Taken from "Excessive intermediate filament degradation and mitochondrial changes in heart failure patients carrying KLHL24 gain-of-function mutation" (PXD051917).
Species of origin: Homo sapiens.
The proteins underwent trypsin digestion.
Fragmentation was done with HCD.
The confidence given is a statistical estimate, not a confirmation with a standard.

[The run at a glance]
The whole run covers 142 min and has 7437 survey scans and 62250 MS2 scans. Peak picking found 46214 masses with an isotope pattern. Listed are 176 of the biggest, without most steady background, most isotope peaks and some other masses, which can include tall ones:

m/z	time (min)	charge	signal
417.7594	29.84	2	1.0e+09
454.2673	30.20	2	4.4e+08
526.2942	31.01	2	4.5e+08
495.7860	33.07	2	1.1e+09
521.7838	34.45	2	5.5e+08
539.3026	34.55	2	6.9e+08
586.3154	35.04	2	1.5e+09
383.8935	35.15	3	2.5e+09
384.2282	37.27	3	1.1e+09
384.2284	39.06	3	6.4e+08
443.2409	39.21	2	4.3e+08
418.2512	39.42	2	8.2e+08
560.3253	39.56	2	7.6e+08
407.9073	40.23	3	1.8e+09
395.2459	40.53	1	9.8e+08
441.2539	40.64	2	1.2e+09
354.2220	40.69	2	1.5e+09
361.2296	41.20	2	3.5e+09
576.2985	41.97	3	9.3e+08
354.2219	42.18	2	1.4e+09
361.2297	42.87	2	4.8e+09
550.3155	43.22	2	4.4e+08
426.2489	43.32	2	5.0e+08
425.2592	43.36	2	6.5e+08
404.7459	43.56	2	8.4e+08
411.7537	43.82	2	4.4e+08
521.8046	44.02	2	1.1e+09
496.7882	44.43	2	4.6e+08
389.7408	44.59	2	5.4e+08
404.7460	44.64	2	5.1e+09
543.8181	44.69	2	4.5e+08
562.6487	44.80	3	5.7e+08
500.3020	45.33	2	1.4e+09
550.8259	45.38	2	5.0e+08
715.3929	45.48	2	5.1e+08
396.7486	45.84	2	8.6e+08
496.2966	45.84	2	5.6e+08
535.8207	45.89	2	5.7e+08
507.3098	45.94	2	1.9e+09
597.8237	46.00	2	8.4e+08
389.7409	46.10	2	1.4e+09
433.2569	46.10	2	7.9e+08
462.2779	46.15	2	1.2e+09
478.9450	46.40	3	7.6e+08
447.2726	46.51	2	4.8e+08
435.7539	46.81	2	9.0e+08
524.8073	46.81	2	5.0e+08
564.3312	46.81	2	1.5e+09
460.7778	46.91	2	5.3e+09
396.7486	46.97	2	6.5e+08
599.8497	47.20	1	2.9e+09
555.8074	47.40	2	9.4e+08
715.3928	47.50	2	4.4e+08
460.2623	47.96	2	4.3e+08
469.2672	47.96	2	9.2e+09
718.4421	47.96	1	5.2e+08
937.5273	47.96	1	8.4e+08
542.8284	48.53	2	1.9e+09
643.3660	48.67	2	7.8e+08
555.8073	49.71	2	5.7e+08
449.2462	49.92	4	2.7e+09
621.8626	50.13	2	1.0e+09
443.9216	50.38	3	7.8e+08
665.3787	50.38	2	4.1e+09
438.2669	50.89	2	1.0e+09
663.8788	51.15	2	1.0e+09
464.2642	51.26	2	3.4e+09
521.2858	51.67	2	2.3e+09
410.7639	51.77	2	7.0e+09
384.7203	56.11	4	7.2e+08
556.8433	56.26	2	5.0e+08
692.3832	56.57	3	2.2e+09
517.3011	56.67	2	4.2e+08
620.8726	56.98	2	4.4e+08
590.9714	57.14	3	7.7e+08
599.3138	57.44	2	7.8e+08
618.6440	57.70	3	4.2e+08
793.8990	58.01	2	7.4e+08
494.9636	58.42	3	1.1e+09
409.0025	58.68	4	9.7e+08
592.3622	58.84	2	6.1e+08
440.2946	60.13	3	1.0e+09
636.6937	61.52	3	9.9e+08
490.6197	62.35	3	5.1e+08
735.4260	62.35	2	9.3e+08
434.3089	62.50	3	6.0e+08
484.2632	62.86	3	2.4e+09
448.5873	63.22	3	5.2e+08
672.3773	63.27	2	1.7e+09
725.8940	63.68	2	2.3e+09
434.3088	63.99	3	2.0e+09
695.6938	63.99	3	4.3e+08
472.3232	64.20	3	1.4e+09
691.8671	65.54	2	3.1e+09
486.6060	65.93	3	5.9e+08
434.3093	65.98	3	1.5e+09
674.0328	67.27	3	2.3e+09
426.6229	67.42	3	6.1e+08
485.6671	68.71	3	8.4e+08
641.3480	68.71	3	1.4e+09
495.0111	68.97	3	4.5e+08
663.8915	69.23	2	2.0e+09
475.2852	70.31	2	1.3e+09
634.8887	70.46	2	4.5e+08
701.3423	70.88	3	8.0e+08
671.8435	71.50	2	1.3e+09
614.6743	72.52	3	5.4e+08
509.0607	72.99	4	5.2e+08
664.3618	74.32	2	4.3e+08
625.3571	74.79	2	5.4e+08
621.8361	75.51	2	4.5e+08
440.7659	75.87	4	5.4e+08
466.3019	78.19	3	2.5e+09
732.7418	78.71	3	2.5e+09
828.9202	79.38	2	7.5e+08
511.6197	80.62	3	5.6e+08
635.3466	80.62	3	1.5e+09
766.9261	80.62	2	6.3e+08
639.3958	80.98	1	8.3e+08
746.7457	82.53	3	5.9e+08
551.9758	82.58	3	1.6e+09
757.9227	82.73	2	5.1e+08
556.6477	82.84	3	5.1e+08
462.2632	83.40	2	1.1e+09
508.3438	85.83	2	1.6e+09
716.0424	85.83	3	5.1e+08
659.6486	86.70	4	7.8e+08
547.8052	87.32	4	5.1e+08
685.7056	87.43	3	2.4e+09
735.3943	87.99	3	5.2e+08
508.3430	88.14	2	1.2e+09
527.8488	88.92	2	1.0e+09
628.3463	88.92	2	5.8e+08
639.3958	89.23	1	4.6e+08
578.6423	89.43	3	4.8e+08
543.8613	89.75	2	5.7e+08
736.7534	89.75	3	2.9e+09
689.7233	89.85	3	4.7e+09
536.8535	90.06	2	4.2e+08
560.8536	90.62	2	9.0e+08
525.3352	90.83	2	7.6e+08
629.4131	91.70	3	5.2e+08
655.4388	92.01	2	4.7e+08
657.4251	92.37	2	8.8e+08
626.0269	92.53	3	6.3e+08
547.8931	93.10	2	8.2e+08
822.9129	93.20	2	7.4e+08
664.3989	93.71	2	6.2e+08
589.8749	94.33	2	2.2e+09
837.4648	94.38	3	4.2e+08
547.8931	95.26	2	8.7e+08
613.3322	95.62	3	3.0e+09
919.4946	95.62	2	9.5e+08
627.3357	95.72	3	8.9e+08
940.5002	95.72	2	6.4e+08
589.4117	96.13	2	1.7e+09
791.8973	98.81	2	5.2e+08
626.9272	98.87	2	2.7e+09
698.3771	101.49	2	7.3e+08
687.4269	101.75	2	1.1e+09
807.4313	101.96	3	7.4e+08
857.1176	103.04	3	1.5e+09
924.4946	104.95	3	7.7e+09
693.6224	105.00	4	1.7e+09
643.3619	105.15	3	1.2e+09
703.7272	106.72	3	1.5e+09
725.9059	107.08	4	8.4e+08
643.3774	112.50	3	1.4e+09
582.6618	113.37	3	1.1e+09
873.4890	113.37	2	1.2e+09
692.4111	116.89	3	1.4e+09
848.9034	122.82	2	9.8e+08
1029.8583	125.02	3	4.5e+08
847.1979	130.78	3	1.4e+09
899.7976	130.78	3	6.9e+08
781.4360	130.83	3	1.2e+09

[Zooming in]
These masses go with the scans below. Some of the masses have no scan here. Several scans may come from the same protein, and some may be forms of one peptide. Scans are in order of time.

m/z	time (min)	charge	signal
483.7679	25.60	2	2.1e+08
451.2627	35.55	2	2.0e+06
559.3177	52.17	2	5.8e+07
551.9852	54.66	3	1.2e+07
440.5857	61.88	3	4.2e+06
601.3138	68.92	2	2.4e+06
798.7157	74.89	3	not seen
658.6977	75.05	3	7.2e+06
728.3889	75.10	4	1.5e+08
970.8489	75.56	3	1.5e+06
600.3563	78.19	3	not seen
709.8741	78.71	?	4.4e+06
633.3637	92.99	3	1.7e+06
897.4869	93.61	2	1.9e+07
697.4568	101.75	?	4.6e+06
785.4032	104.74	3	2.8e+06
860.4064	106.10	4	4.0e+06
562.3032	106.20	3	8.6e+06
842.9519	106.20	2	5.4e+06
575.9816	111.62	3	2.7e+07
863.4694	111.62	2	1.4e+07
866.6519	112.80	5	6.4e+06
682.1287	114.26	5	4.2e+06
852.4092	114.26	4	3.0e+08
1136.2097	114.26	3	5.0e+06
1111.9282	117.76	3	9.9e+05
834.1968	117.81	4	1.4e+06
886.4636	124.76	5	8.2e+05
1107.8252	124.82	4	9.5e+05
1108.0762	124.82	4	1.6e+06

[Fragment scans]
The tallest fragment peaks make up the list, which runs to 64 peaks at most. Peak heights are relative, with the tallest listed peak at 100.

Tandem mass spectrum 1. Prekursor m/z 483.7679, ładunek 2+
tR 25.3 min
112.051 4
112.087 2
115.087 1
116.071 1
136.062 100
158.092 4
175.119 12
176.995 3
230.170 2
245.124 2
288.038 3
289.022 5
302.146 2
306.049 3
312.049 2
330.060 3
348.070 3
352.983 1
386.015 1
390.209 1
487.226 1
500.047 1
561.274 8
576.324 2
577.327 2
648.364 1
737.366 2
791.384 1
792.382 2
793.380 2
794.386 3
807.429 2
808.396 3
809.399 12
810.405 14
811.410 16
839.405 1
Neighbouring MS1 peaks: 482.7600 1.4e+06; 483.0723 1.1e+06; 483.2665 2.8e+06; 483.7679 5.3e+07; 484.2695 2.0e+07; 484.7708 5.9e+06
Shortlist:
1) (tmtpro)-TGNAGSR	90%
Fragment assignments: 112.09 immonium R-NH3 | 158.09 y1-NH3 | 175.12 y1 | 245.12 y2-NH3 | 302.15 y3-NH3 | 390.21 y4 | 487.23 y5-NH3 | 561.27 y6 | 577.33 b3 | 648.36 b4

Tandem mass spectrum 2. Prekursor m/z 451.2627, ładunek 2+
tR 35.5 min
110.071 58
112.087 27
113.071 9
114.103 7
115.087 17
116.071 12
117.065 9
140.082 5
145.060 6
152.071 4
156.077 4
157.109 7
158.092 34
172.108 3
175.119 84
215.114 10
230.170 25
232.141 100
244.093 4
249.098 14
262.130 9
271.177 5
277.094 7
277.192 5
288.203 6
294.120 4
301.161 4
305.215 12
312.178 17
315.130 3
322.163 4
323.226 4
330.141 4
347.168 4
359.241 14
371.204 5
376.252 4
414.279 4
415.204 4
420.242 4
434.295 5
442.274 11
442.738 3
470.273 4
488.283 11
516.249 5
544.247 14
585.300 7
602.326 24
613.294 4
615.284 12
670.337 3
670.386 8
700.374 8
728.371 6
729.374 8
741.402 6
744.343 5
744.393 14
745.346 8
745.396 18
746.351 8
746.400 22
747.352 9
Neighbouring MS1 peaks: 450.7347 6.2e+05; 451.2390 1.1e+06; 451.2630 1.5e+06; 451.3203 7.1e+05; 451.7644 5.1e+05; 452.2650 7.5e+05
Shortlist: no peptide assigned

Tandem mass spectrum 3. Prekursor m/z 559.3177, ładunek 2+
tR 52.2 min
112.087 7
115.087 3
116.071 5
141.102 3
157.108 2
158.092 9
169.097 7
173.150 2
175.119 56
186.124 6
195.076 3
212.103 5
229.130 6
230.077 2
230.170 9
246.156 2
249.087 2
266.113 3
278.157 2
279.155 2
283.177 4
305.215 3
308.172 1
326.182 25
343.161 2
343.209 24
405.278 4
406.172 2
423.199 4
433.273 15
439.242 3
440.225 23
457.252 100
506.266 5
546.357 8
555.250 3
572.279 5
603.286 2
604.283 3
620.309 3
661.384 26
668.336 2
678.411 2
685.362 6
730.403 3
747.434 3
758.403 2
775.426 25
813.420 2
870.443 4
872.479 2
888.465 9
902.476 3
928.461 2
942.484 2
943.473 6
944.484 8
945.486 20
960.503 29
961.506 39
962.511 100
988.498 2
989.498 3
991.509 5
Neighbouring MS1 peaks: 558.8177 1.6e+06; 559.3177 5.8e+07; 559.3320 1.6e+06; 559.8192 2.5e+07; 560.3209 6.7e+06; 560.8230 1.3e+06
Shortlist:
1) (tmtpro)-QLDNPAR	99%
Fragment assignments: 112.09 immonium R-NH3 | 141.10 int. PA-CO | 157.11 y1-H2O | 158.09 y1-NH3 | 169.10 int. PA | 175.12 y1 | 212.10 int. NP | 229.13 y4^2 | 230.08 int. DN | 246.16 y2 | 305.22 tag ion | 326.18 y3-NH3 | 343.16 int. LDN | 343.21 y3 | 405.28 a1 | 433.27 b1 | 439.24 y4-H2O | 440.23 y4-NH3 | 457.25 y4 | 546.36 b2 | 555.25 y5-NH3 | 572.28 y5 | 661.38 b3 | 668.34 y6-NH3 | 685.36 y6 | 747.43 a4 | 758.40 b4-NH3 | 775.43 b4 | 872.48 b5

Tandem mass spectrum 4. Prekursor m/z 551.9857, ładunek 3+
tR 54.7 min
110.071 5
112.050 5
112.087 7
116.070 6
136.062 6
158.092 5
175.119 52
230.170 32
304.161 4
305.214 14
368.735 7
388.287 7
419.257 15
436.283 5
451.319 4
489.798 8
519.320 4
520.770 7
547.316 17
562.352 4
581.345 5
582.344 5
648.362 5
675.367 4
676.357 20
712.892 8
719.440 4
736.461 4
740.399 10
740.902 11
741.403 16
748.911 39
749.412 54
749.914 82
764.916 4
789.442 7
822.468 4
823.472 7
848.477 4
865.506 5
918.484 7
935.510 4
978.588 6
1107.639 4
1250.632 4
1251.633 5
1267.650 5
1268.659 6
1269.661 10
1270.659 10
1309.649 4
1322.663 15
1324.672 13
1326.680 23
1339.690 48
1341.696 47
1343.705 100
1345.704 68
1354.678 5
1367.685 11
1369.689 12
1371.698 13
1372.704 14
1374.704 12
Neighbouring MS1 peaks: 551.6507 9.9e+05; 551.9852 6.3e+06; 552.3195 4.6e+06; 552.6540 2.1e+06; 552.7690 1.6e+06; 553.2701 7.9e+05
Shortlist:
1) (tmtpro)-NQELEK(tmtpro)ER	99%
Fragment assignments: 112.09 immonium R-NH3 | 158.09 y1-NH3 | 175.12 y1 | 304.16 y2 | 305.21 tag ion | 368.74 y3^2 | 419.26 b1 | 489.80 y5^2 | 519.32 a2 | 547.32 b2 | 648.36 a3 | 676.36 b3 | 719.44 y3-NH3 | 736.46 y3 | 789.44 b4 | 848.48 y4-NH3 | 865.51 y4 | 918.48 b5 | 978.59 y5 | 1107.64 y6

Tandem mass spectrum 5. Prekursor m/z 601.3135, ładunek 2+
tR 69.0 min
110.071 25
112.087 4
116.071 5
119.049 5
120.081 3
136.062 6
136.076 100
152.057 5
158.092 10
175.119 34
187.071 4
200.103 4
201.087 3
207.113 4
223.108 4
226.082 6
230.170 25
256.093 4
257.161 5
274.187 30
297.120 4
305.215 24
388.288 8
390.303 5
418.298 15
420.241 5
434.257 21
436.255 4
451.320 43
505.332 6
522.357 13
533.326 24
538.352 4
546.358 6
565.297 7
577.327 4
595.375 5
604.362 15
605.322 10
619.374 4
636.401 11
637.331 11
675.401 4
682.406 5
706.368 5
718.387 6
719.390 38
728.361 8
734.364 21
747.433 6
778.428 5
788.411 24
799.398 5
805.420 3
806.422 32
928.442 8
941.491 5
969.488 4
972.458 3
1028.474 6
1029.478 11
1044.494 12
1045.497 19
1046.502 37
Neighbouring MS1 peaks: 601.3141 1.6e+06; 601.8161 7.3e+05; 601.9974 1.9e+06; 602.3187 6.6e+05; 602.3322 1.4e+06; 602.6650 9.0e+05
Shortlist:
1) (tmtpro)-MEYAEVR	99%
Fragment assignments: 112.09 immonium R-NH3 | 136.08 immonium Y | 158.09 y1-NH3 | 175.12 y1 | 257.16 y2-NH3 | 274.19 y2 | 305.22 tag ion | 436.26 b1 | 565.30 b2 | 637.33 y5 | 728.36 b3 | 799.40 b4 | 928.44 b5
Probable co-eluting peptide: (tmtpro)-EVADSYAQNAK(tmtpro), charge 3, m/z 602.00; its peaks: 451.32 y1 | 522.36 y2 | 533.33 b2 | 604.36 b3 | 636.40 y3 | 719.39 b4 | 806.42 b5 | 969.49 b6

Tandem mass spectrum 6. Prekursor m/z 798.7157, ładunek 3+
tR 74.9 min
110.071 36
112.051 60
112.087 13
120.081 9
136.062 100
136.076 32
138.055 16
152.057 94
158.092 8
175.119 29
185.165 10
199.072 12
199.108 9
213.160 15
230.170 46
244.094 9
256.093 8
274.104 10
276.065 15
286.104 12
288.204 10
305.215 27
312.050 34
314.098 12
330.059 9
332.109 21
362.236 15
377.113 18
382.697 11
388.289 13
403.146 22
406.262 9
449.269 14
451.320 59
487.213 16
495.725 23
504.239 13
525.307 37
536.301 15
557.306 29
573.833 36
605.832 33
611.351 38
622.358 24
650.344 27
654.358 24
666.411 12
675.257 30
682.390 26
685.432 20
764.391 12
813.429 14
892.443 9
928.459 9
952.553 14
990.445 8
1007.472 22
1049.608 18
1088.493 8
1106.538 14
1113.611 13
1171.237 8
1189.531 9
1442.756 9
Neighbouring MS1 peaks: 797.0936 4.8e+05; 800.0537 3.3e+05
Shortlist:
1) (tmtpro)-GSSNNQDVVTC(cam)DMAC(cam)K(tmtpro)	99%
Fragment assignments: 305.22 tag ion | 362.24 b1 | 377.11 int. TC(cam)D | 449.27 b2 | 451.32 y1 | 536.30 b3 | 611.35 y2 | 650.34 b4 | 682.39 y3 | 764.39 b5 | 813.43 y4 | 892.44 b6 | 928.46 y5 | 990.45 b7-NH3 | 1007.47 b7 | 1088.49 y6 | 1106.54 b8 | 1189.53 y7

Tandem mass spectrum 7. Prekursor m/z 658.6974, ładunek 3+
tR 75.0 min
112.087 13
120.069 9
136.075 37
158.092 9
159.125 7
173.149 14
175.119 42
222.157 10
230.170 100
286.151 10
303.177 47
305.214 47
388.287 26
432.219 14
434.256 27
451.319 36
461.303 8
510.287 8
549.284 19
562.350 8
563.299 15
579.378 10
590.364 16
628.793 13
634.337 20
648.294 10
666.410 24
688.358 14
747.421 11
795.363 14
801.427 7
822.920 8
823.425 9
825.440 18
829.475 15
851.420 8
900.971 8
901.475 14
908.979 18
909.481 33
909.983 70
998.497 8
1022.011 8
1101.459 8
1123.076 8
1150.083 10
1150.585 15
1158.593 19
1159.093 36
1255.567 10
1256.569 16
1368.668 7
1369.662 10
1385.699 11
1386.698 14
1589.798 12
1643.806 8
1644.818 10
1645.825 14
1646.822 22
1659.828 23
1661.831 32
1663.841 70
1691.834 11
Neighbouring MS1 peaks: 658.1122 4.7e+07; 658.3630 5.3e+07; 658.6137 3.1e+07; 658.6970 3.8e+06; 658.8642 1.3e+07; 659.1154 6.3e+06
Shortlist:
1) (tmtpro)-EEAIK(tmtpro)FSEEQR	99%
Fragment assignments: 112.09 immonium R-NH3 | 158.09 y1-NH3 | 175.12 y1 | 286.15 y2-NH3 | 303.18 y2 | 305.21 tag ion | 432.22 y3 | 434.26 b1 | 563.30 b2 | 590.36 b5^2 | 634.34 b3 | 648.29 y5 | 747.42 b4 | 795.36 y6

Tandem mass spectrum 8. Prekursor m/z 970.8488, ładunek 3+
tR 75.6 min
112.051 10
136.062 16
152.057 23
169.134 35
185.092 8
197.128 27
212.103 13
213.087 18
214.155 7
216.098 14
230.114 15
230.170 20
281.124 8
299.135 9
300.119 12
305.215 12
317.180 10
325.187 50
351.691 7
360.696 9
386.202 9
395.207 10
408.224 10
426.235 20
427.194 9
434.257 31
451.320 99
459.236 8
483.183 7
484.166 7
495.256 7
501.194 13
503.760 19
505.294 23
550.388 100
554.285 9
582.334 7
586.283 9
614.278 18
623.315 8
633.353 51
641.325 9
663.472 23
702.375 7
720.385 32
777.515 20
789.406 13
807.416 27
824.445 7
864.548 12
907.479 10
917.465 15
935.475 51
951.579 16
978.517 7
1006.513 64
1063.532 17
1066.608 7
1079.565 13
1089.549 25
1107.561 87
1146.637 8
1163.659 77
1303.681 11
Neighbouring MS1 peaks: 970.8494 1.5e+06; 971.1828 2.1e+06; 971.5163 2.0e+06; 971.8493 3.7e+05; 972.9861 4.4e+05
Shortlist:
1) (tmtpro)-EAQSSQATPVQTSQPDSSNIVK(tmtpro)	99%
Fragment assignments: 169.13 int. PV-CO | 185.09 int. PD-CO | 197.13 int. PV | 212.10 int. QT-H2O | 213.09 int. PD | 216.10 int. QS | 230.11 int. QT | 300.12 int. PDS | 305.22 tag ion | 325.19 int. PVQ | 426.24 int. TPVQ | 434.26 b1 | 451.32 y1 | 501.19 int. PDSSN | 505.29 b2 | 550.39 y2 | 582.33 y8^2 | 614.28 int. PDSSNI | 633.35 b3 | 641.33 int. PVQTSQ | 663.47 y3 | 702.38 b4-H2O | 720.39 b4 | 777.52 y4 | 789.41 b5-H2O | 807.42 b5 | 864.55 y5 | 907.48 a6 | 917.47 b6-H2O | 935.48 b6 | 951.58 y6 | 978.52 a7 | 1006.51 b7 | 1066.61 y7 | 1079.57 a8 | 1089.55 b8-H2O | 1107.56 b8 | 1146.64 y8-NH3 | 1163.66 y8 | 1303.68 b10

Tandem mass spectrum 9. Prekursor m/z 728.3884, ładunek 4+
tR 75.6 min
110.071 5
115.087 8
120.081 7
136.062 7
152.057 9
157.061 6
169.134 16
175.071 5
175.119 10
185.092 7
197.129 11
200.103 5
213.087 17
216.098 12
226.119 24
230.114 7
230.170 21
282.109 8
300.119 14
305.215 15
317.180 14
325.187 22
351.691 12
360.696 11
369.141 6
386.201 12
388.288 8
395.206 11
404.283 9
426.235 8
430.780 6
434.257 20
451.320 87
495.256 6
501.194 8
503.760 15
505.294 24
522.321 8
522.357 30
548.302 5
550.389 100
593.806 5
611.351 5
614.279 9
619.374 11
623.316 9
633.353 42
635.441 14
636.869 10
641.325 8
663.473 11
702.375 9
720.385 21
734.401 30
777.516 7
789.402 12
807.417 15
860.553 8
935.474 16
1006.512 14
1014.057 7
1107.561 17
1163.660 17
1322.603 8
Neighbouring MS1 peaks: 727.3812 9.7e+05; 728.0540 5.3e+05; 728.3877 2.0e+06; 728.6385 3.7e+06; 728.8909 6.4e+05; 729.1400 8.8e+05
The same neutral mass as scan 8, in a different charge state and at about the same time. Shared peaks include scan 8's b6, b7, b8, y1, y2, y3, y4 and y8.
Shortlist:
1) (tmtpro)-EAQSSQATPVQTSQPDSSNIVK(tmtpro)	99%
Fragment assignments: 157.06 int. SS-H2O | 169.13 int. PV-CO | 175.07 int. SS | 185.09 int. PD-CO | 197.13 int. PV | 200.10 int. AQ | 213.09 int. PD | 216.10 int. QS | 226.12 int. QP | 230.11 int. QT | 282.11 int. PDS-H2O | 300.12 int. PDS | 305.22 tag ion | 325.19 int. PVQ | 426.24 int. TPVQ | 434.26 b1 | 451.32 y1 | 501.19 int. PDSSN | 505.29 b2 | 550.39 y2 | 614.28 int. PDSSNI | 633.35 b3 | 641.33 int. PVQTSQ | 663.47 y3 | 702.38 b4-H2O | 720.39 b4 | 777.52 y4 | 789.40 b5-H2O | 807.42 b5 | 935.47 b6 | 1006.51 b7 | 1107.56 b8 | 1163.66 y8
Probable co-eluting peptide: (tmtpro)-VGASDPSDSSDPQIAK(tmtpro), charge 3, m/z 728.05; its peaks: 522.36 y2 | 619.37 b4 | 635.44 y3 | 734.40 b5 | 860.55 y5 | 1322.60 b11

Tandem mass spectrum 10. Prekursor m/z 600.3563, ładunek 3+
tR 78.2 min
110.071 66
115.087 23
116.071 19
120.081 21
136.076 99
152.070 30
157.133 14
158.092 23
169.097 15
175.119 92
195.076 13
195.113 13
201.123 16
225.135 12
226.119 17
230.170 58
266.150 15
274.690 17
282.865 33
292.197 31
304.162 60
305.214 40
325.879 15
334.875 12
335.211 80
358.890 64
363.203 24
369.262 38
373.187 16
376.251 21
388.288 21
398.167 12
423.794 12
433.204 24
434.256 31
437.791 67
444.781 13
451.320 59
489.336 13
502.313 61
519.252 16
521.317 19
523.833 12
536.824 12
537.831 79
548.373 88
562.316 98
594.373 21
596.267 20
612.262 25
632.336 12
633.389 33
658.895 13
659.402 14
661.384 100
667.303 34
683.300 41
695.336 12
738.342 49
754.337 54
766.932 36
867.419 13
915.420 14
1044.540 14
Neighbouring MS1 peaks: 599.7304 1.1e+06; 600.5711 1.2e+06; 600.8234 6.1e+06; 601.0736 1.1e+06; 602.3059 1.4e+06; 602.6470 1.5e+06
Shortlist:
1) (tmtpro)-EQVPPPAVEPK(tmtpro)	99%
Fragment assignments: 266.15 int. PPA | 274.69 y2^2 | 305.21 tag ion | 363.20 int. PPPA | 434.26 b1 | 451.32 y1 | 521.32 y7^2 | 548.37 y2 | 562.32 b2 | 633.39 a3 | 659.40 y3-H2O | 661.38 b3

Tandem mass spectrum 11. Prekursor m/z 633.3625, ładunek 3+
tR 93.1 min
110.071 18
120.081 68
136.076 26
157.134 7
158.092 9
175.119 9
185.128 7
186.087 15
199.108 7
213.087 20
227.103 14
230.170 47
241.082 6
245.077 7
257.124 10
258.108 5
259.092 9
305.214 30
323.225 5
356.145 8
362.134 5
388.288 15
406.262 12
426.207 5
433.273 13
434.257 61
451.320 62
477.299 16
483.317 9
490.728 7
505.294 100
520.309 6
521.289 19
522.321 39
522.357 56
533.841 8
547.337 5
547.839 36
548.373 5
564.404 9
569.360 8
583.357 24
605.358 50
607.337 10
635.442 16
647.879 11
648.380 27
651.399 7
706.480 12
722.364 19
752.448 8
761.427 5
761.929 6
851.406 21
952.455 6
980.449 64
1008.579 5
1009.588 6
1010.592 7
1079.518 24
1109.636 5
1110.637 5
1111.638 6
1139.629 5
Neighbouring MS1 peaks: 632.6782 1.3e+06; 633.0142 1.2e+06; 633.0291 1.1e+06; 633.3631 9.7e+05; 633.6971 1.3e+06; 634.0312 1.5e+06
Shortlist:
1) (tmtpro)-QSSDEEVIALAK(tmtpro)	99%
Fragment assignments: 305.21 tag ion | 433.27 b1 | 451.32 y1 | 520.31 b2 | 522.36 y2 | 607.34 b3 | 635.44 y3 | 706.48 y4 | 722.36 b4 | 851.41 b5 | 952.46 a6 | 980.45 b6 | 1079.52 b7

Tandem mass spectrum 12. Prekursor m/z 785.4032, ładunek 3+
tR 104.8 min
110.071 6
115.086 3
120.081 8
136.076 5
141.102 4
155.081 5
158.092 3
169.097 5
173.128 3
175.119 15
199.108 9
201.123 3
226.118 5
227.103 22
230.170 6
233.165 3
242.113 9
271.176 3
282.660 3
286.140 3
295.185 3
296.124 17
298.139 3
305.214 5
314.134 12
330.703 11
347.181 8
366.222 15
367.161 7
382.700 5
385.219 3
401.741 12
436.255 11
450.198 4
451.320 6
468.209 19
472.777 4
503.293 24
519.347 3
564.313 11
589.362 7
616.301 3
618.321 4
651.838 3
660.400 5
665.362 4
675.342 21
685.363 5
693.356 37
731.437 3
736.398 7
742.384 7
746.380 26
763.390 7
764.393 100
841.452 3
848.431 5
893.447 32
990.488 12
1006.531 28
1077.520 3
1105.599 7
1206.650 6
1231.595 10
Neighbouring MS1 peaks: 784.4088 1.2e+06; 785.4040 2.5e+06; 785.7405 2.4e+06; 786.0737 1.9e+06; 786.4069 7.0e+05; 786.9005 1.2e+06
Shortlist:
1) (tmtpro)-MQEAPESATVIFAGDTNLR	99%
Fragment assignments: 120.08 immonium F | 141.10 int. AP-CO | 158.09 y1-NH3 | 169.10 int. AP | 173.13 int. TV-CO | 175.12 y1 | 199.11 int. PE-CO | 201.12 int. TV | 227.10 int. PE | 271.18 y2-NH3 | 296.12 int. PES-H2O | 298.14 int. EAP | 305.21 tag ion | 314.13 int. PES | 385.22 y3-NH3 | 436.26 b1 | 503.29 y4 | 564.31 b2 | 618.32 y5 | 665.36 a3 | 675.34 y6 | 693.36 b3 | 736.40 a4 | 746.38 y7 | 764.39 b4 | 893.45 y8 | 990.49 b6 | 1006.53 y9 | 1077.52 b7 | 1105.60 y10 | 1206.65 y11 | 1231.60 b9-H2O

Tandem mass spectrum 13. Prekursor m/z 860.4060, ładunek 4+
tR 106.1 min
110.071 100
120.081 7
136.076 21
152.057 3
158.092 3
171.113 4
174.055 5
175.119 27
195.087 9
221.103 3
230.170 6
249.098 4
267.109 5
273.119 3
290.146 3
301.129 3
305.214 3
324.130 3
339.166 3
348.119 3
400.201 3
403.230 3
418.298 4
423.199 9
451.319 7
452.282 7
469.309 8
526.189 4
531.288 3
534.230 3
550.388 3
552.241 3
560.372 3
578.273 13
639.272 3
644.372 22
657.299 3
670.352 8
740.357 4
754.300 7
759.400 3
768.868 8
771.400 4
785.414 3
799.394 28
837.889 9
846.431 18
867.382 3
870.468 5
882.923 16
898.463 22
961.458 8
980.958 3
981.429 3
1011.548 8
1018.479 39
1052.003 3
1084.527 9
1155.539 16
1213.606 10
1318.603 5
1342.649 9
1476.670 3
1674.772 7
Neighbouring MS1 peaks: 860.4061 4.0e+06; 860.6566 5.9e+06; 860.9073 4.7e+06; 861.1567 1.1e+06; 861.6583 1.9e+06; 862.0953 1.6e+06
Shortlist:
1) (tmtpro)-FW(diox)EVISDEHGIDPTGTYHGDSDLQLDR	90%
Fragment assignments: 110.07 immonium H | 120.08 immonium F | 136.08 immonium Y | 158.09 y1-NH3 | 171.11 int. GI | 175.12 y1 | 195.09 int. HG | 249.10 int. EH-H2O | 267.11 int. EH | 273.12 y2-NH3 | 290.15 y2 | 301.13 int. YH | 305.21 tag ion | 324.13 int. EHG | 348.12 int. W(diox)E | 403.23 y3 | 423.20 int. HGID | 452.28 b1 | 531.29 y4 | 578.27 y10^2 | 644.37 y5 | 657.30 int. PTGTYH | 670.35 b2 | 740.36 b9^2 | 759.40 y6 | 768.87 b10^2 | 771.40 a3 | 799.39 b3 | 837.89 y15^2 | 846.43 y7 | 870.47 a4 | 882.92 b12^2 | 898.46 b4 | 961.46 y8 | 1011.55 b5 | 1018.48 y9 | 1052.00 b16-H2O^2 | 1155.54 y10 | 1213.61 b7 | 1318.60 y11 | 1342.65 b8 | 1476.67 y13 | 1674.77 y15

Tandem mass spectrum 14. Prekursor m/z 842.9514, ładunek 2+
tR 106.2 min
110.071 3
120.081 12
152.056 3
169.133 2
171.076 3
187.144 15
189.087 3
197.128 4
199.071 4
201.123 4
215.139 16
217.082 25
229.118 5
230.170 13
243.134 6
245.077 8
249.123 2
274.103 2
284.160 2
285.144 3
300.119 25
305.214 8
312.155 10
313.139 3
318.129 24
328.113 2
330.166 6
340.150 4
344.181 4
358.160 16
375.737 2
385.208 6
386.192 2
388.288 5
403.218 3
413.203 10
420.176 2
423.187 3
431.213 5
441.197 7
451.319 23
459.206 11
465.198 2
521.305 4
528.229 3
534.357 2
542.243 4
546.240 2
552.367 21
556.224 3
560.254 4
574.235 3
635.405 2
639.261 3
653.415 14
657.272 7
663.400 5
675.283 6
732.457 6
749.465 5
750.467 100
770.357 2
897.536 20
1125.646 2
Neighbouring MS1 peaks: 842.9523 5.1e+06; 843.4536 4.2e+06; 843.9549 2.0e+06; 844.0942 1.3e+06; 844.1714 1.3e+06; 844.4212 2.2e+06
Shortlist:
1) TDTLEDLFPTTK(tmtpro)	99%
Fragment assignments: 120.08 immonium F | 187.14 int. TL-CO | 189.09 a2 | 197.13 int. TL-H2O | 199.07 b2-H2O | 201.12 int. DL-CO | 215.14 int. TL | 217.08 b2 | 229.12 int. DL | 243.13 int. LE | 245.08 int. ED | 300.12 b3-H2O | 305.21 tag ion | 312.16 int. DTL-H2O | 318.13 b3 | 330.17 int. DTL | 340.15 int. LED-H2O | 344.18 int. TLE | 358.16 int. LED | 403.22 a4 | 413.20 b4-H2O | 431.21 b4 | 451.32 y1 | 459.21 int. DTLE | 534.36 y2-H2O | 542.24 b5-H2O | 552.37 y2 | 560.25 b5 | 635.41 y3-H2O | 653.42 y3 | 657.27 b6-H2O | 675.28 b6 | 732.46 y4-H2O | 750.47 y4 | 770.36 b7-H2O | 897.54 y5 | 1125.65 y7

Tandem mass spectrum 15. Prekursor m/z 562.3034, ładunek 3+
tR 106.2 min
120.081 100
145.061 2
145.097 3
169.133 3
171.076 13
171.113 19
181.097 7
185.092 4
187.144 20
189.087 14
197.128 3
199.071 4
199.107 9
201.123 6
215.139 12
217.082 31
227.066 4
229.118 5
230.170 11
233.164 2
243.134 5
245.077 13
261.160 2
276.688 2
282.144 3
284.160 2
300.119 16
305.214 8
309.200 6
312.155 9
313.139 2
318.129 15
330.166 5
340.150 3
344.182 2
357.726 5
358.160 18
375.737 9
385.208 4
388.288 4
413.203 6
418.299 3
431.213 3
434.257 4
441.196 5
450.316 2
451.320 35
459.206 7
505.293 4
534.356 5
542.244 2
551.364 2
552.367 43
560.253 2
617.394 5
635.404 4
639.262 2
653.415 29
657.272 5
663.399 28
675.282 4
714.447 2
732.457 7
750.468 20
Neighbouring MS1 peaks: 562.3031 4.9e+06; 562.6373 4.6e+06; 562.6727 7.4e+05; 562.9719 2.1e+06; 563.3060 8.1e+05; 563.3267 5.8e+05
Same neutral mass as scan 14, at another charge and at about the same time. Shared peaks include that scan's b3, b4, b5, b6, y1, y2, y3 and y4.
Shortlist:
1) TDTLEDLFPTTK(tmtpro)	99%
Fragment assignments: 120.08 immonium F | 171.11 int. PT-CO | 181.10 int. PT-H2O | 187.14 int. TL-CO | 189.09 a2 | 197.13 int. TL-H2O | 199.07 b2-H2O | 199.11 int. PT | 201.12 int. DL-CO | 215.14 int. TL | 217.08 b2 | 227.07 int. ED-H2O | 229.12 int. DL | 233.16 int. LF-CO | 243.13 int. LE | 245.08 int. ED | 261.16 int. LF | 276.69 y2^2 | 300.12 b3-H2O | 305.21 tag ion | 312.16 int. DTL-H2O | 318.13 b3 | 330.17 int. DTL | 340.15 int. LED-H2O | 344.18 int. TLE | 358.16 int. LED | 375.74 y4^2 | 413.20 b4-H2O | 431.21 b4 | 451.32 y1 | 459.21 int. DTLE | 534.36 y2-H2O | 542.24 b5-H2O | 552.37 y2 | 560.25 b5 | 635.40 y3-H2O | 653.42 y3 | 657.27 b6-H2O | 675.28 b6 | 732.46 y4-H2O | 750.47 y4

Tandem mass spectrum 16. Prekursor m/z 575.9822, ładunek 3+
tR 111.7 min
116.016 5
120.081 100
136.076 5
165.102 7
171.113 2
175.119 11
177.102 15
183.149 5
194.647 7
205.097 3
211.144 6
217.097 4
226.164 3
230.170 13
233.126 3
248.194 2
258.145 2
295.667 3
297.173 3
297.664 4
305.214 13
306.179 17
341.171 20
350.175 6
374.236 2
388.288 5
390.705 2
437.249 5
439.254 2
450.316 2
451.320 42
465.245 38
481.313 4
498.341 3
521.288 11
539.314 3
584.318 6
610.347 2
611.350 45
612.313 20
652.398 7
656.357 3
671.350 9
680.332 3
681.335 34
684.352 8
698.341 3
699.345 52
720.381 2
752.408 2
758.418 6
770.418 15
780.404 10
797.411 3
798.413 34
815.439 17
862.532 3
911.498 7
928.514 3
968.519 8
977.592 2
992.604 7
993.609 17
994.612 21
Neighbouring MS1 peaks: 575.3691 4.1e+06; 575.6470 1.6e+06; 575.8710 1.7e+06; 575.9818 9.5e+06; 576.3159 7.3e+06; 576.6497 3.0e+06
Shortlist:
1) (tmtpro)-C(cam)FSVLGFC(cam)K(tmtpro)	99%
Fragment assignments: 120.08 immonium F | 171.11 int. LG | 177.10 int. GF-CO | 205.10 int. GF | 226.16 y1^2 | 297.66 y2-NH3^2 | 305.21 tag ion | 306.18 y2^2 | 437.25 a1 | 451.32 y1 | 465.25 b1 | 584.32 a2 | 611.35 y2 | 612.31 b2 | 671.35 a3 | 681.34 b3-H2O | 699.35 b3 | 758.42 y3 | 770.42 a4 | 780.40 b4-H2O | 798.41 b4 | 815.44 y4 | 911.50 b5 | 968.52 b6

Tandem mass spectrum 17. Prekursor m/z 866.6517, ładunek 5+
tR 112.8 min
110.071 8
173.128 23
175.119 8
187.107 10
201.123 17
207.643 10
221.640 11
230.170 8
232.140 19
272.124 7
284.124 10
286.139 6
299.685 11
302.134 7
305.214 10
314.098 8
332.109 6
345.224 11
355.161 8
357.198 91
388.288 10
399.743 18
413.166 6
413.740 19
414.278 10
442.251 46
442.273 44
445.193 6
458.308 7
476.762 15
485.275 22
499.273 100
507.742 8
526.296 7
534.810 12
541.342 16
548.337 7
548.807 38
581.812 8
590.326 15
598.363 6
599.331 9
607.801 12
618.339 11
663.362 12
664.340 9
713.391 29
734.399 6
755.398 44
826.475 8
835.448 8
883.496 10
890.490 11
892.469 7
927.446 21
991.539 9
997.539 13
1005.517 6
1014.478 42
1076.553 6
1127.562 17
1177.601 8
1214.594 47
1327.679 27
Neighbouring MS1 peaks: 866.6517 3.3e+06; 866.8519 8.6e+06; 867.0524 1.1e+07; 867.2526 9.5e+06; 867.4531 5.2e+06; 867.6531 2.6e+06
Shortlist:
1) (tmtpro)-HVGDLGNVTADK(tmtpro)DGVADVSIEDSVISLSGDHC(cam)IIGR	99%
Fragment assignments: 110.07 immonium H | 173.13 int. VT-CO | 175.12 y1 | 187.11 int. VS | 201.12 int. VT | 221.64 b1^2 | 232.14 y2 | 272.12 int. VGD | 284.12 int. DVS-H2O | 286.14 int. GDL | 299.69 b3^2 | 302.13 int. DVS | 305.21 tag ion | 314.10 int. EDS-H2O | 332.11 int. EDS | 345.22 y3 | 357.20 b4^2 | 413.74 b5^2 | 414.28 a1 | 442.25 b6^2 | 442.27 b1 | 445.19 int. SIED | 458.31 y4 | 499.27 b7^2 | 507.74 y9^2 | 541.34 b2 | 548.34 int. DK(tmtpro) | 548.81 b8^2 | 590.33 b9-H2O^2 | 598.36 b3 | 599.33 b9^2 | 607.80 y11^2 | 618.34 y5 | 663.36 b14^3 | 664.34 y12^2 | 713.39 b4 | 734.40 int. ADK(tmtpro)D | 755.40 y6 | 826.48 b5 | 883.50 b6 | 927.45 y8 | 997.54 b7 | 1014.48 y9 | 1127.56 y10 | 1214.59 y11 | 1327.68 y12

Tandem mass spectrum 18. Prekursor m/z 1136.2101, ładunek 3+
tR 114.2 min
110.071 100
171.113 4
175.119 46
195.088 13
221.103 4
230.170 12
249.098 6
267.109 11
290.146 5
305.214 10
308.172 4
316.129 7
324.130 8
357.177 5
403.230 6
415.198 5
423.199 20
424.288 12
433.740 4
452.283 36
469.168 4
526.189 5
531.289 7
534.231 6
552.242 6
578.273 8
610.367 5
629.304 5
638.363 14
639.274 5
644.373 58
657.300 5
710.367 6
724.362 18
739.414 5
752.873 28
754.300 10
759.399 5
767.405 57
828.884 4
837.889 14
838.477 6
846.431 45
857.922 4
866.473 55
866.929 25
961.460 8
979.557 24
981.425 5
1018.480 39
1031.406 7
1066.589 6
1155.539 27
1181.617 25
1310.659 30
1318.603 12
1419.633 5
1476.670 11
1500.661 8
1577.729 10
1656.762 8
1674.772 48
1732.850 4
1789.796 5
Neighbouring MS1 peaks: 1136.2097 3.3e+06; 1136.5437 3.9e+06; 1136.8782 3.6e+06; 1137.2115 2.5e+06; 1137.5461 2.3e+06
Relative to scan 13, this peptide measures about 31.99 Da lighter. Shared peaks include scan 13's y8, y9, y10, y10^2, y11, y13, y15 and y15^2. Shifted by that mass: scan 13's b2 to 638.36, b3 to 767.41, b4 to 866.47, b5 to 979.56, b7 to 1181.62.
Shortlist:
1) (tmtpro)-FWEVISDEHGIDPTGTYHGDSDLQLDR	99%
Fragment assignments: 110.07 immonium H | 171.11 int. GI | 175.12 y1 | 195.09 int. HG | 249.10 int. EH-H2O | 267.11 int. EH | 290.15 y2 | 305.21 tag ion | 308.17 int. HGI | 316.13 int. WE | 324.13 int. EHG | 357.18 int. DLQ | 403.23 y3 | 415.20 int. WEV | 423.20 int. HGID | 424.29 a1 | 452.28 b1 | 469.17 int. SDEH | 531.29 y4 | 578.27 y10^2 | 610.37 a2 | 638.36 b2 | 644.37 y5 | 657.30 int. PTGTYH | 724.36 b9^2 | 739.41 a3 | 752.87 b10^2 | 759.40 y6 | 767.41 b3 | 828.88 y15-H2O^2 | 837.89 y15^2 | 838.48 a4 | 846.43 y7 | 857.92 b12-H2O^2 | 866.47 b4 | 866.93 b12^2 | 961.46 y8 | 979.56 b5 | 1018.48 y9 | 1066.59 b6 | 1155.54 y10 | 1181.62 b7 | 1310.66 b8 | 1318.60 y11 | 1476.67 y13 | 1577.73 y14 | 1656.76 y15-H2O | 1674.77 y15 | 1732.85 b12 | 1789.80 y16

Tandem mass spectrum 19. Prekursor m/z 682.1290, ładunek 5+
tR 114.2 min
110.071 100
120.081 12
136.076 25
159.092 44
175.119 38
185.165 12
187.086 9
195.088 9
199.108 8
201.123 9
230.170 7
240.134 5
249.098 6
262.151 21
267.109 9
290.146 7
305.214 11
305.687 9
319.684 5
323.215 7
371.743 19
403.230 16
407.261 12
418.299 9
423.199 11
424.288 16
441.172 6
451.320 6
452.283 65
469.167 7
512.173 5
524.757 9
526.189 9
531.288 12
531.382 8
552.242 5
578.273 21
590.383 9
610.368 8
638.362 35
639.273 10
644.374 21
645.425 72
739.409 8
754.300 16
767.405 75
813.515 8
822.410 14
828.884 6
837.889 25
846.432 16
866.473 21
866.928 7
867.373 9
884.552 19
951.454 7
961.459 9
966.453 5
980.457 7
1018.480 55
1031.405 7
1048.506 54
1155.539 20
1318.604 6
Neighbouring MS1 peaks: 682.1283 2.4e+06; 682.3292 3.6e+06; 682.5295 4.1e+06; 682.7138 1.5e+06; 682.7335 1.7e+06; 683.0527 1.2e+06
Same neutral mass as scan 18, at another charge and at about the same time. The peaks in common include scan 18's y5, y7, y8, y9, y10, y10^2, y11 and y15^2.
Shortlist:
1) (tmtpro)-FWEVISDEHGIDPTGTYHGDSDLQLDR	99%
Fragment assignments: 110.07 immonium H | 120.08 immonium F | 136.08 immonium Y | 159.09 immonium W | 175.12 y1 | 195.09 int. HG | 199.11 int. PT | 201.12 int. IS | 249.10 int. EH-H2O | 267.11 int. EH | 290.15 y2 | 305.21 tag ion | 403.23 y3 | 423.20 int. HGID | 424.29 a1 | 452.28 b1 | 469.17 int. SDEH | 531.29 y4 | 578.27 y10^2 | 610.37 a2 | 638.36 b2 | 644.37 y5 | 739.41 a3 | 767.41 b3 | 828.88 y15-H2O^2 | 837.89 y15^2 | 846.43 y7 | 866.47 b4 | 866.93 b12^2 | 961.46 y8 | 980.46 y18^2 | 1018.48 y9 | 1155.54 y10 | 1318.60 y11
Probable co-eluting peptide: (tmtpro)-ILNPAAIPEGQFIDSR, charge 3, m/z 682.38; its peaks: 262.15 y2 | 531.38 b2 | 645.43 b3 | 813.52 b5 | 822.41 y7 | 884.55 b6 | 951.45 y8 | 1048.51 y9

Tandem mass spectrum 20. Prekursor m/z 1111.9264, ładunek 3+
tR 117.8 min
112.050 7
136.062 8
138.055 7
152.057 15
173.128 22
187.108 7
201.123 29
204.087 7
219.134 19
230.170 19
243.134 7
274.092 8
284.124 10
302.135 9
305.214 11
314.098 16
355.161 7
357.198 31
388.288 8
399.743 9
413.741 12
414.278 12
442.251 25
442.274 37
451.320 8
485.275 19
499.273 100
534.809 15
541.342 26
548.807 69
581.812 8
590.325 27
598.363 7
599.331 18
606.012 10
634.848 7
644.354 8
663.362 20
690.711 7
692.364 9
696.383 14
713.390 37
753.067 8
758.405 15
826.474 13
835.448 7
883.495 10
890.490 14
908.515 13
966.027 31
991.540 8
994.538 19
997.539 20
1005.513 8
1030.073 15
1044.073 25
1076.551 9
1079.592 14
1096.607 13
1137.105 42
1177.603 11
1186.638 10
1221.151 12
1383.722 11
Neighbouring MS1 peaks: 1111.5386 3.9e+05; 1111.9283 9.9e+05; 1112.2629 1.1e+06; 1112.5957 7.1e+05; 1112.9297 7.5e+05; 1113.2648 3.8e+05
Against scan 17, the neutral mass is about 995.46 Da lighter. Recurring here: that scan's b5, b5^2, b6, b6^2, b7, b7^2, b8^2 and b9^2. Shifted by that mass: scan 17's y11 to 219.13 (y2 here).
Shortlist:
1) (tmtpro)-HVGDLGNVTADK(tmtpro)DGVADVSIEDSVISL	99%
Fragment assignments: 187.11 int. VS | 201.12 y2-H2O | 219.13 y2 | 243.13 int. IE | 284.12 int. DVS-H2O | 302.14 int. DVS | 305.21 tag ion | 357.20 b4^2 | 413.74 b5^2 | 414.28 a1 | 442.25 b6^2 | 442.27 b1 | 499.27 b7^2 | 541.34 b2 | 548.81 b8^2 | 590.33 b9-H2O^2 | 598.36 b3 | 599.33 b9^2 | 634.85 b10^2 | 663.36 int. DK(tmtpro)D | 692.36 b11^2 | 713.39 b4 | 826.47 b5 | 883.50 b6 | 908.52 b12^2 | 966.03 b13^2 | 994.54 b14^2 | 997.54 b7 | 1044.07 b15^2 | 1079.59 b16^2 | 1096.61 b8 | 1137.11 b17^2 | 1186.64 b18^2 | 1221.15 b19-H2O^2 | 1383.72 b11

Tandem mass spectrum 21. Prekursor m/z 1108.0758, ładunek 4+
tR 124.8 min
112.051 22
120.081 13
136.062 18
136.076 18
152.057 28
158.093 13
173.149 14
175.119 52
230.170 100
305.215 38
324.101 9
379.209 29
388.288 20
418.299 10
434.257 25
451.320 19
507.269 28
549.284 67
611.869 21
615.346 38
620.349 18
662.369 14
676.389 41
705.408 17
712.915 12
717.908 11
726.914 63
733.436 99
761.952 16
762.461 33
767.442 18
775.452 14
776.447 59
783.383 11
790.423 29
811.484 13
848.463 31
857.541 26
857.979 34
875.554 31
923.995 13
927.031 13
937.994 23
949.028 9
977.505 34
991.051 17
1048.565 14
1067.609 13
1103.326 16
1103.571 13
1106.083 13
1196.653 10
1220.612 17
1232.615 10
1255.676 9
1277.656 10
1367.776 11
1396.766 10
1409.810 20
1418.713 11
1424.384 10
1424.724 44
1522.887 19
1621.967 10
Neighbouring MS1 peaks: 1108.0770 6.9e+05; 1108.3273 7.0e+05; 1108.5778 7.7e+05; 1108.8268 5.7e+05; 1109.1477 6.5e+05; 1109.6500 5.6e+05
Shortlist:
1) (tmtpro)-EDIQK(tmtpro)ETVYC(cam)LNDDDETEVLK(tmtpro)EDIIQGFR as its M+2 isotope	98%
Fragment assignments: 120.08 immonium F | 136.08 immonium Y | 158.09 y1-NH3 | 175.12 y1 | 305.22 tag ion | 324.10 int. YC(cam) | 379.21 y3 | 434.26 b1 | 507.27 y4 | 549.28 b2 | 611.87 b5^2 | 620.35 y5 | 662.37 b3 | 676.39 b6^2 | 705.41 y9^2 | 717.91 b7-H2O^2 | 726.91 b7^2 | 733.44 y6 | 761.95 y10^2 | 767.44 b8-H2O^2 | 776.45 b8^2 | 790.42 b4 | 811.48 y11^2 | 848.46 y7 | 857.98 b9^2 | 937.99 b10^2 | 977.51 y8 | 991.05 y14^2 | 1048.57 y15^2 | 1103.33 precursor-NH3^4 | 1103.57 precursor-NH3^4 13C | 1106.08 y16^2 | 1220.61 y18^2 | 1409.81 y9 | 1522.89 y10 | 1621.97 y11

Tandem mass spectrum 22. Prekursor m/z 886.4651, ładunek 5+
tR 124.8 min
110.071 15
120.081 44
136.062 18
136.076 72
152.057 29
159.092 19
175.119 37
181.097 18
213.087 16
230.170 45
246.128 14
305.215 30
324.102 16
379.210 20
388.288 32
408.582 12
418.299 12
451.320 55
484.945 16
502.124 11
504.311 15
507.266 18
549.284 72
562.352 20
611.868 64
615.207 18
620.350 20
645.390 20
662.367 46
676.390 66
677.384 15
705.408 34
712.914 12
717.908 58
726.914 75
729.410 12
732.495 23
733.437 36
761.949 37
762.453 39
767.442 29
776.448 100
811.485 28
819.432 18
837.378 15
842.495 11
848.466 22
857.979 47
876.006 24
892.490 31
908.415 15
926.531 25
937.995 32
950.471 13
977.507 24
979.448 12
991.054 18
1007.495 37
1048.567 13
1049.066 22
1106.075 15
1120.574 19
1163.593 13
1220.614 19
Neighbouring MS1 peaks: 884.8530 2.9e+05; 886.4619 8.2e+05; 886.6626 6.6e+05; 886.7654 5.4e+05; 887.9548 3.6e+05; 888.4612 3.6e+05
Shortlist:
1) (tmtpro)-EDIQK(tmtpro)ETVYC(cam)LNDDDETEVLK(tmtpro)EDIIQGFR as its M+1 isotope	98%
Fragment assignments: 120.08 immonium F | 136.08 immonium Y | 175.12 y1 | 305.22 tag ion | 324.10 int. YC(cam) | 379.21 y3 | 507.27 y4 | 549.28 b2 | 562.35 int. K(tmtpro)E | 611.87 b5^2 | 620.35 y5 | 662.37 b3 | 676.39 b6^2 | 677.38 int. K(tmtpro)ED | 705.41 y9^2 | 717.91 b7-H2O^2 | 726.91 b7^2 | 733.44 y6 | 761.95 y10^2 | 762.45 y10^2 13C | 767.44 b8-H2O^2 | 776.45 b8^2 | 811.49 y11^2 | 848.47 y7 | 857.98 b9^2 | 876.01 y12^2 | 926.53 y13^2 | 938.00 b10^2 | 977.51 y8 | 991.05 y14^2 | 1048.57 y15^2 | 1049.07 y15^2 13C | 1106.08 y16^2 | 1163.59 y17^2 | 1220.61 y18^2

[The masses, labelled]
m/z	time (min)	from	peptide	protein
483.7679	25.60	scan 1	(tmtpro)-TGNAGSR	SOD1
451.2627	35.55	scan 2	unknown	-
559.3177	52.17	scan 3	(tmtpro)-QLDNPAR	USP5
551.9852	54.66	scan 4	(tmtpro)-NQELEK(tmtpro)ER	STAMBP
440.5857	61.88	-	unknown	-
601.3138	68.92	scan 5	(tmtpro)-MEYAEVR	RABGGTA
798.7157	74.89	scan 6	(tmtpro)-GSSNNQDVVTC(cam)DMAC(cam)K(tmtpro)	TMEM214
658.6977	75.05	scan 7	(tmtpro)-EEAIK(tmtpro)FSEEQR	XRCC5
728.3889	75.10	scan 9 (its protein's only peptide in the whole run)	(tmtpro)-EAQSSQATPVQTSQPDSSNIVK(tmtpro)	XRN1 (rests on one peptide)
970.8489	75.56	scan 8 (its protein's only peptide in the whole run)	(tmtpro)-EAQSSQATPVQTSQPDSSNIVK(tmtpro)	XRN1 (rests on one peptide)
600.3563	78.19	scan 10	(tmtpro)-EQVPPPAVEPK(tmtpro)	TMEM214
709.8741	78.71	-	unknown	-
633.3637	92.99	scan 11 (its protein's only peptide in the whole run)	(tmtpro)-QSSDEEVIALAK(tmtpro)	TCEA2 (rests on one peptide)
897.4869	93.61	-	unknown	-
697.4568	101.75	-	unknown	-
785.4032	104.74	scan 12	(tmtpro)-MQEAPESATVIFAGDTNLR	TDP2
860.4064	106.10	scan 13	(tmtpro)-FW(diox)EVISDEHGIDPTGTYHGDSDLQLDR	TUBB
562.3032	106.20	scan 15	TDTLEDLFPTTK(tmtpro)	XRCC5
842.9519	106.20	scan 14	TDTLEDLFPTTK(tmtpro)	XRCC5
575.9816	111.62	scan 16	(tmtpro)-C(cam)FSVLGFC(cam)K(tmtpro)	XRCC5
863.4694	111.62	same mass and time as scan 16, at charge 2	(tmtpro)-C(cam)FSVLGFC(cam)K(tmtpro)	XRCC5
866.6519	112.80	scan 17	(tmtpro)-HVGDLGNVTADK(tmtpro)DGVADVSIEDSVISLSGDHC(cam)IIGR	SOD1
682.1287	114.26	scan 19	(tmtpro)-FWEVISDEHGIDPTGTYHGDSDLQLDR	TUBB
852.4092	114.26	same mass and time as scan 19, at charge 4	(tmtpro)-FWEVISDEHGIDPTGTYHGDSDLQLDR	TUBB
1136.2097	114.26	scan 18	(tmtpro)-FWEVISDEHGIDPTGTYHGDSDLQLDR	TUBB
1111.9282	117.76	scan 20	(tmtpro)-HVGDLGNVTADK(tmtpro)DGVADVSIEDSVISL	SOD1
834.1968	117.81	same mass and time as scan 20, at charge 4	(tmtpro)-HVGDLGNVTADK(tmtpro)DGVADVSIEDSVISL	SOD1
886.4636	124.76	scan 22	(tmtpro)-EDIQK(tmtpro)ETVYC(cam)LNDDDETEVLK(tmtpro)EDIIQGFR as its M+1 isotope	XRCC5
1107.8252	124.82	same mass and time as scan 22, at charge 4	(tmtpro)-EDIQK(tmtpro)ETVYC(cam)LNDDDETEVLK(tmtpro)EDIIQGFR as its M+1 isotope	XRCC5
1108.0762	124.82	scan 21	(tmtpro)-EDIQK(tmtpro)ETVYC(cam)LNDDDETEVLK(tmtpro)EDIIQGFR as its M+2 isotope	XRCC5

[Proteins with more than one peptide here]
- Scans 1, 17 and 20: 3 peptides of Superoxide dismutase [Cu-Zn] (SOD1, P00441). These scans cover residues 81-116 and 138-144 of its 154 residues.
- Scans 6 and 10: 2 peptides of Transmembrane protein 214 (TMEM214, Q6NUQ4). These scans cover residues 74-84 and 454-469 of its 689 residues.
- Scans 7, 14, 15, 16, 21 and 22: 4 peptides of X-ray repair cross-complementing protein 5 (XRCC5, P13010). These scans cover residues 287-315, 339-347, 470-481 and 644-654 of its 732 residues.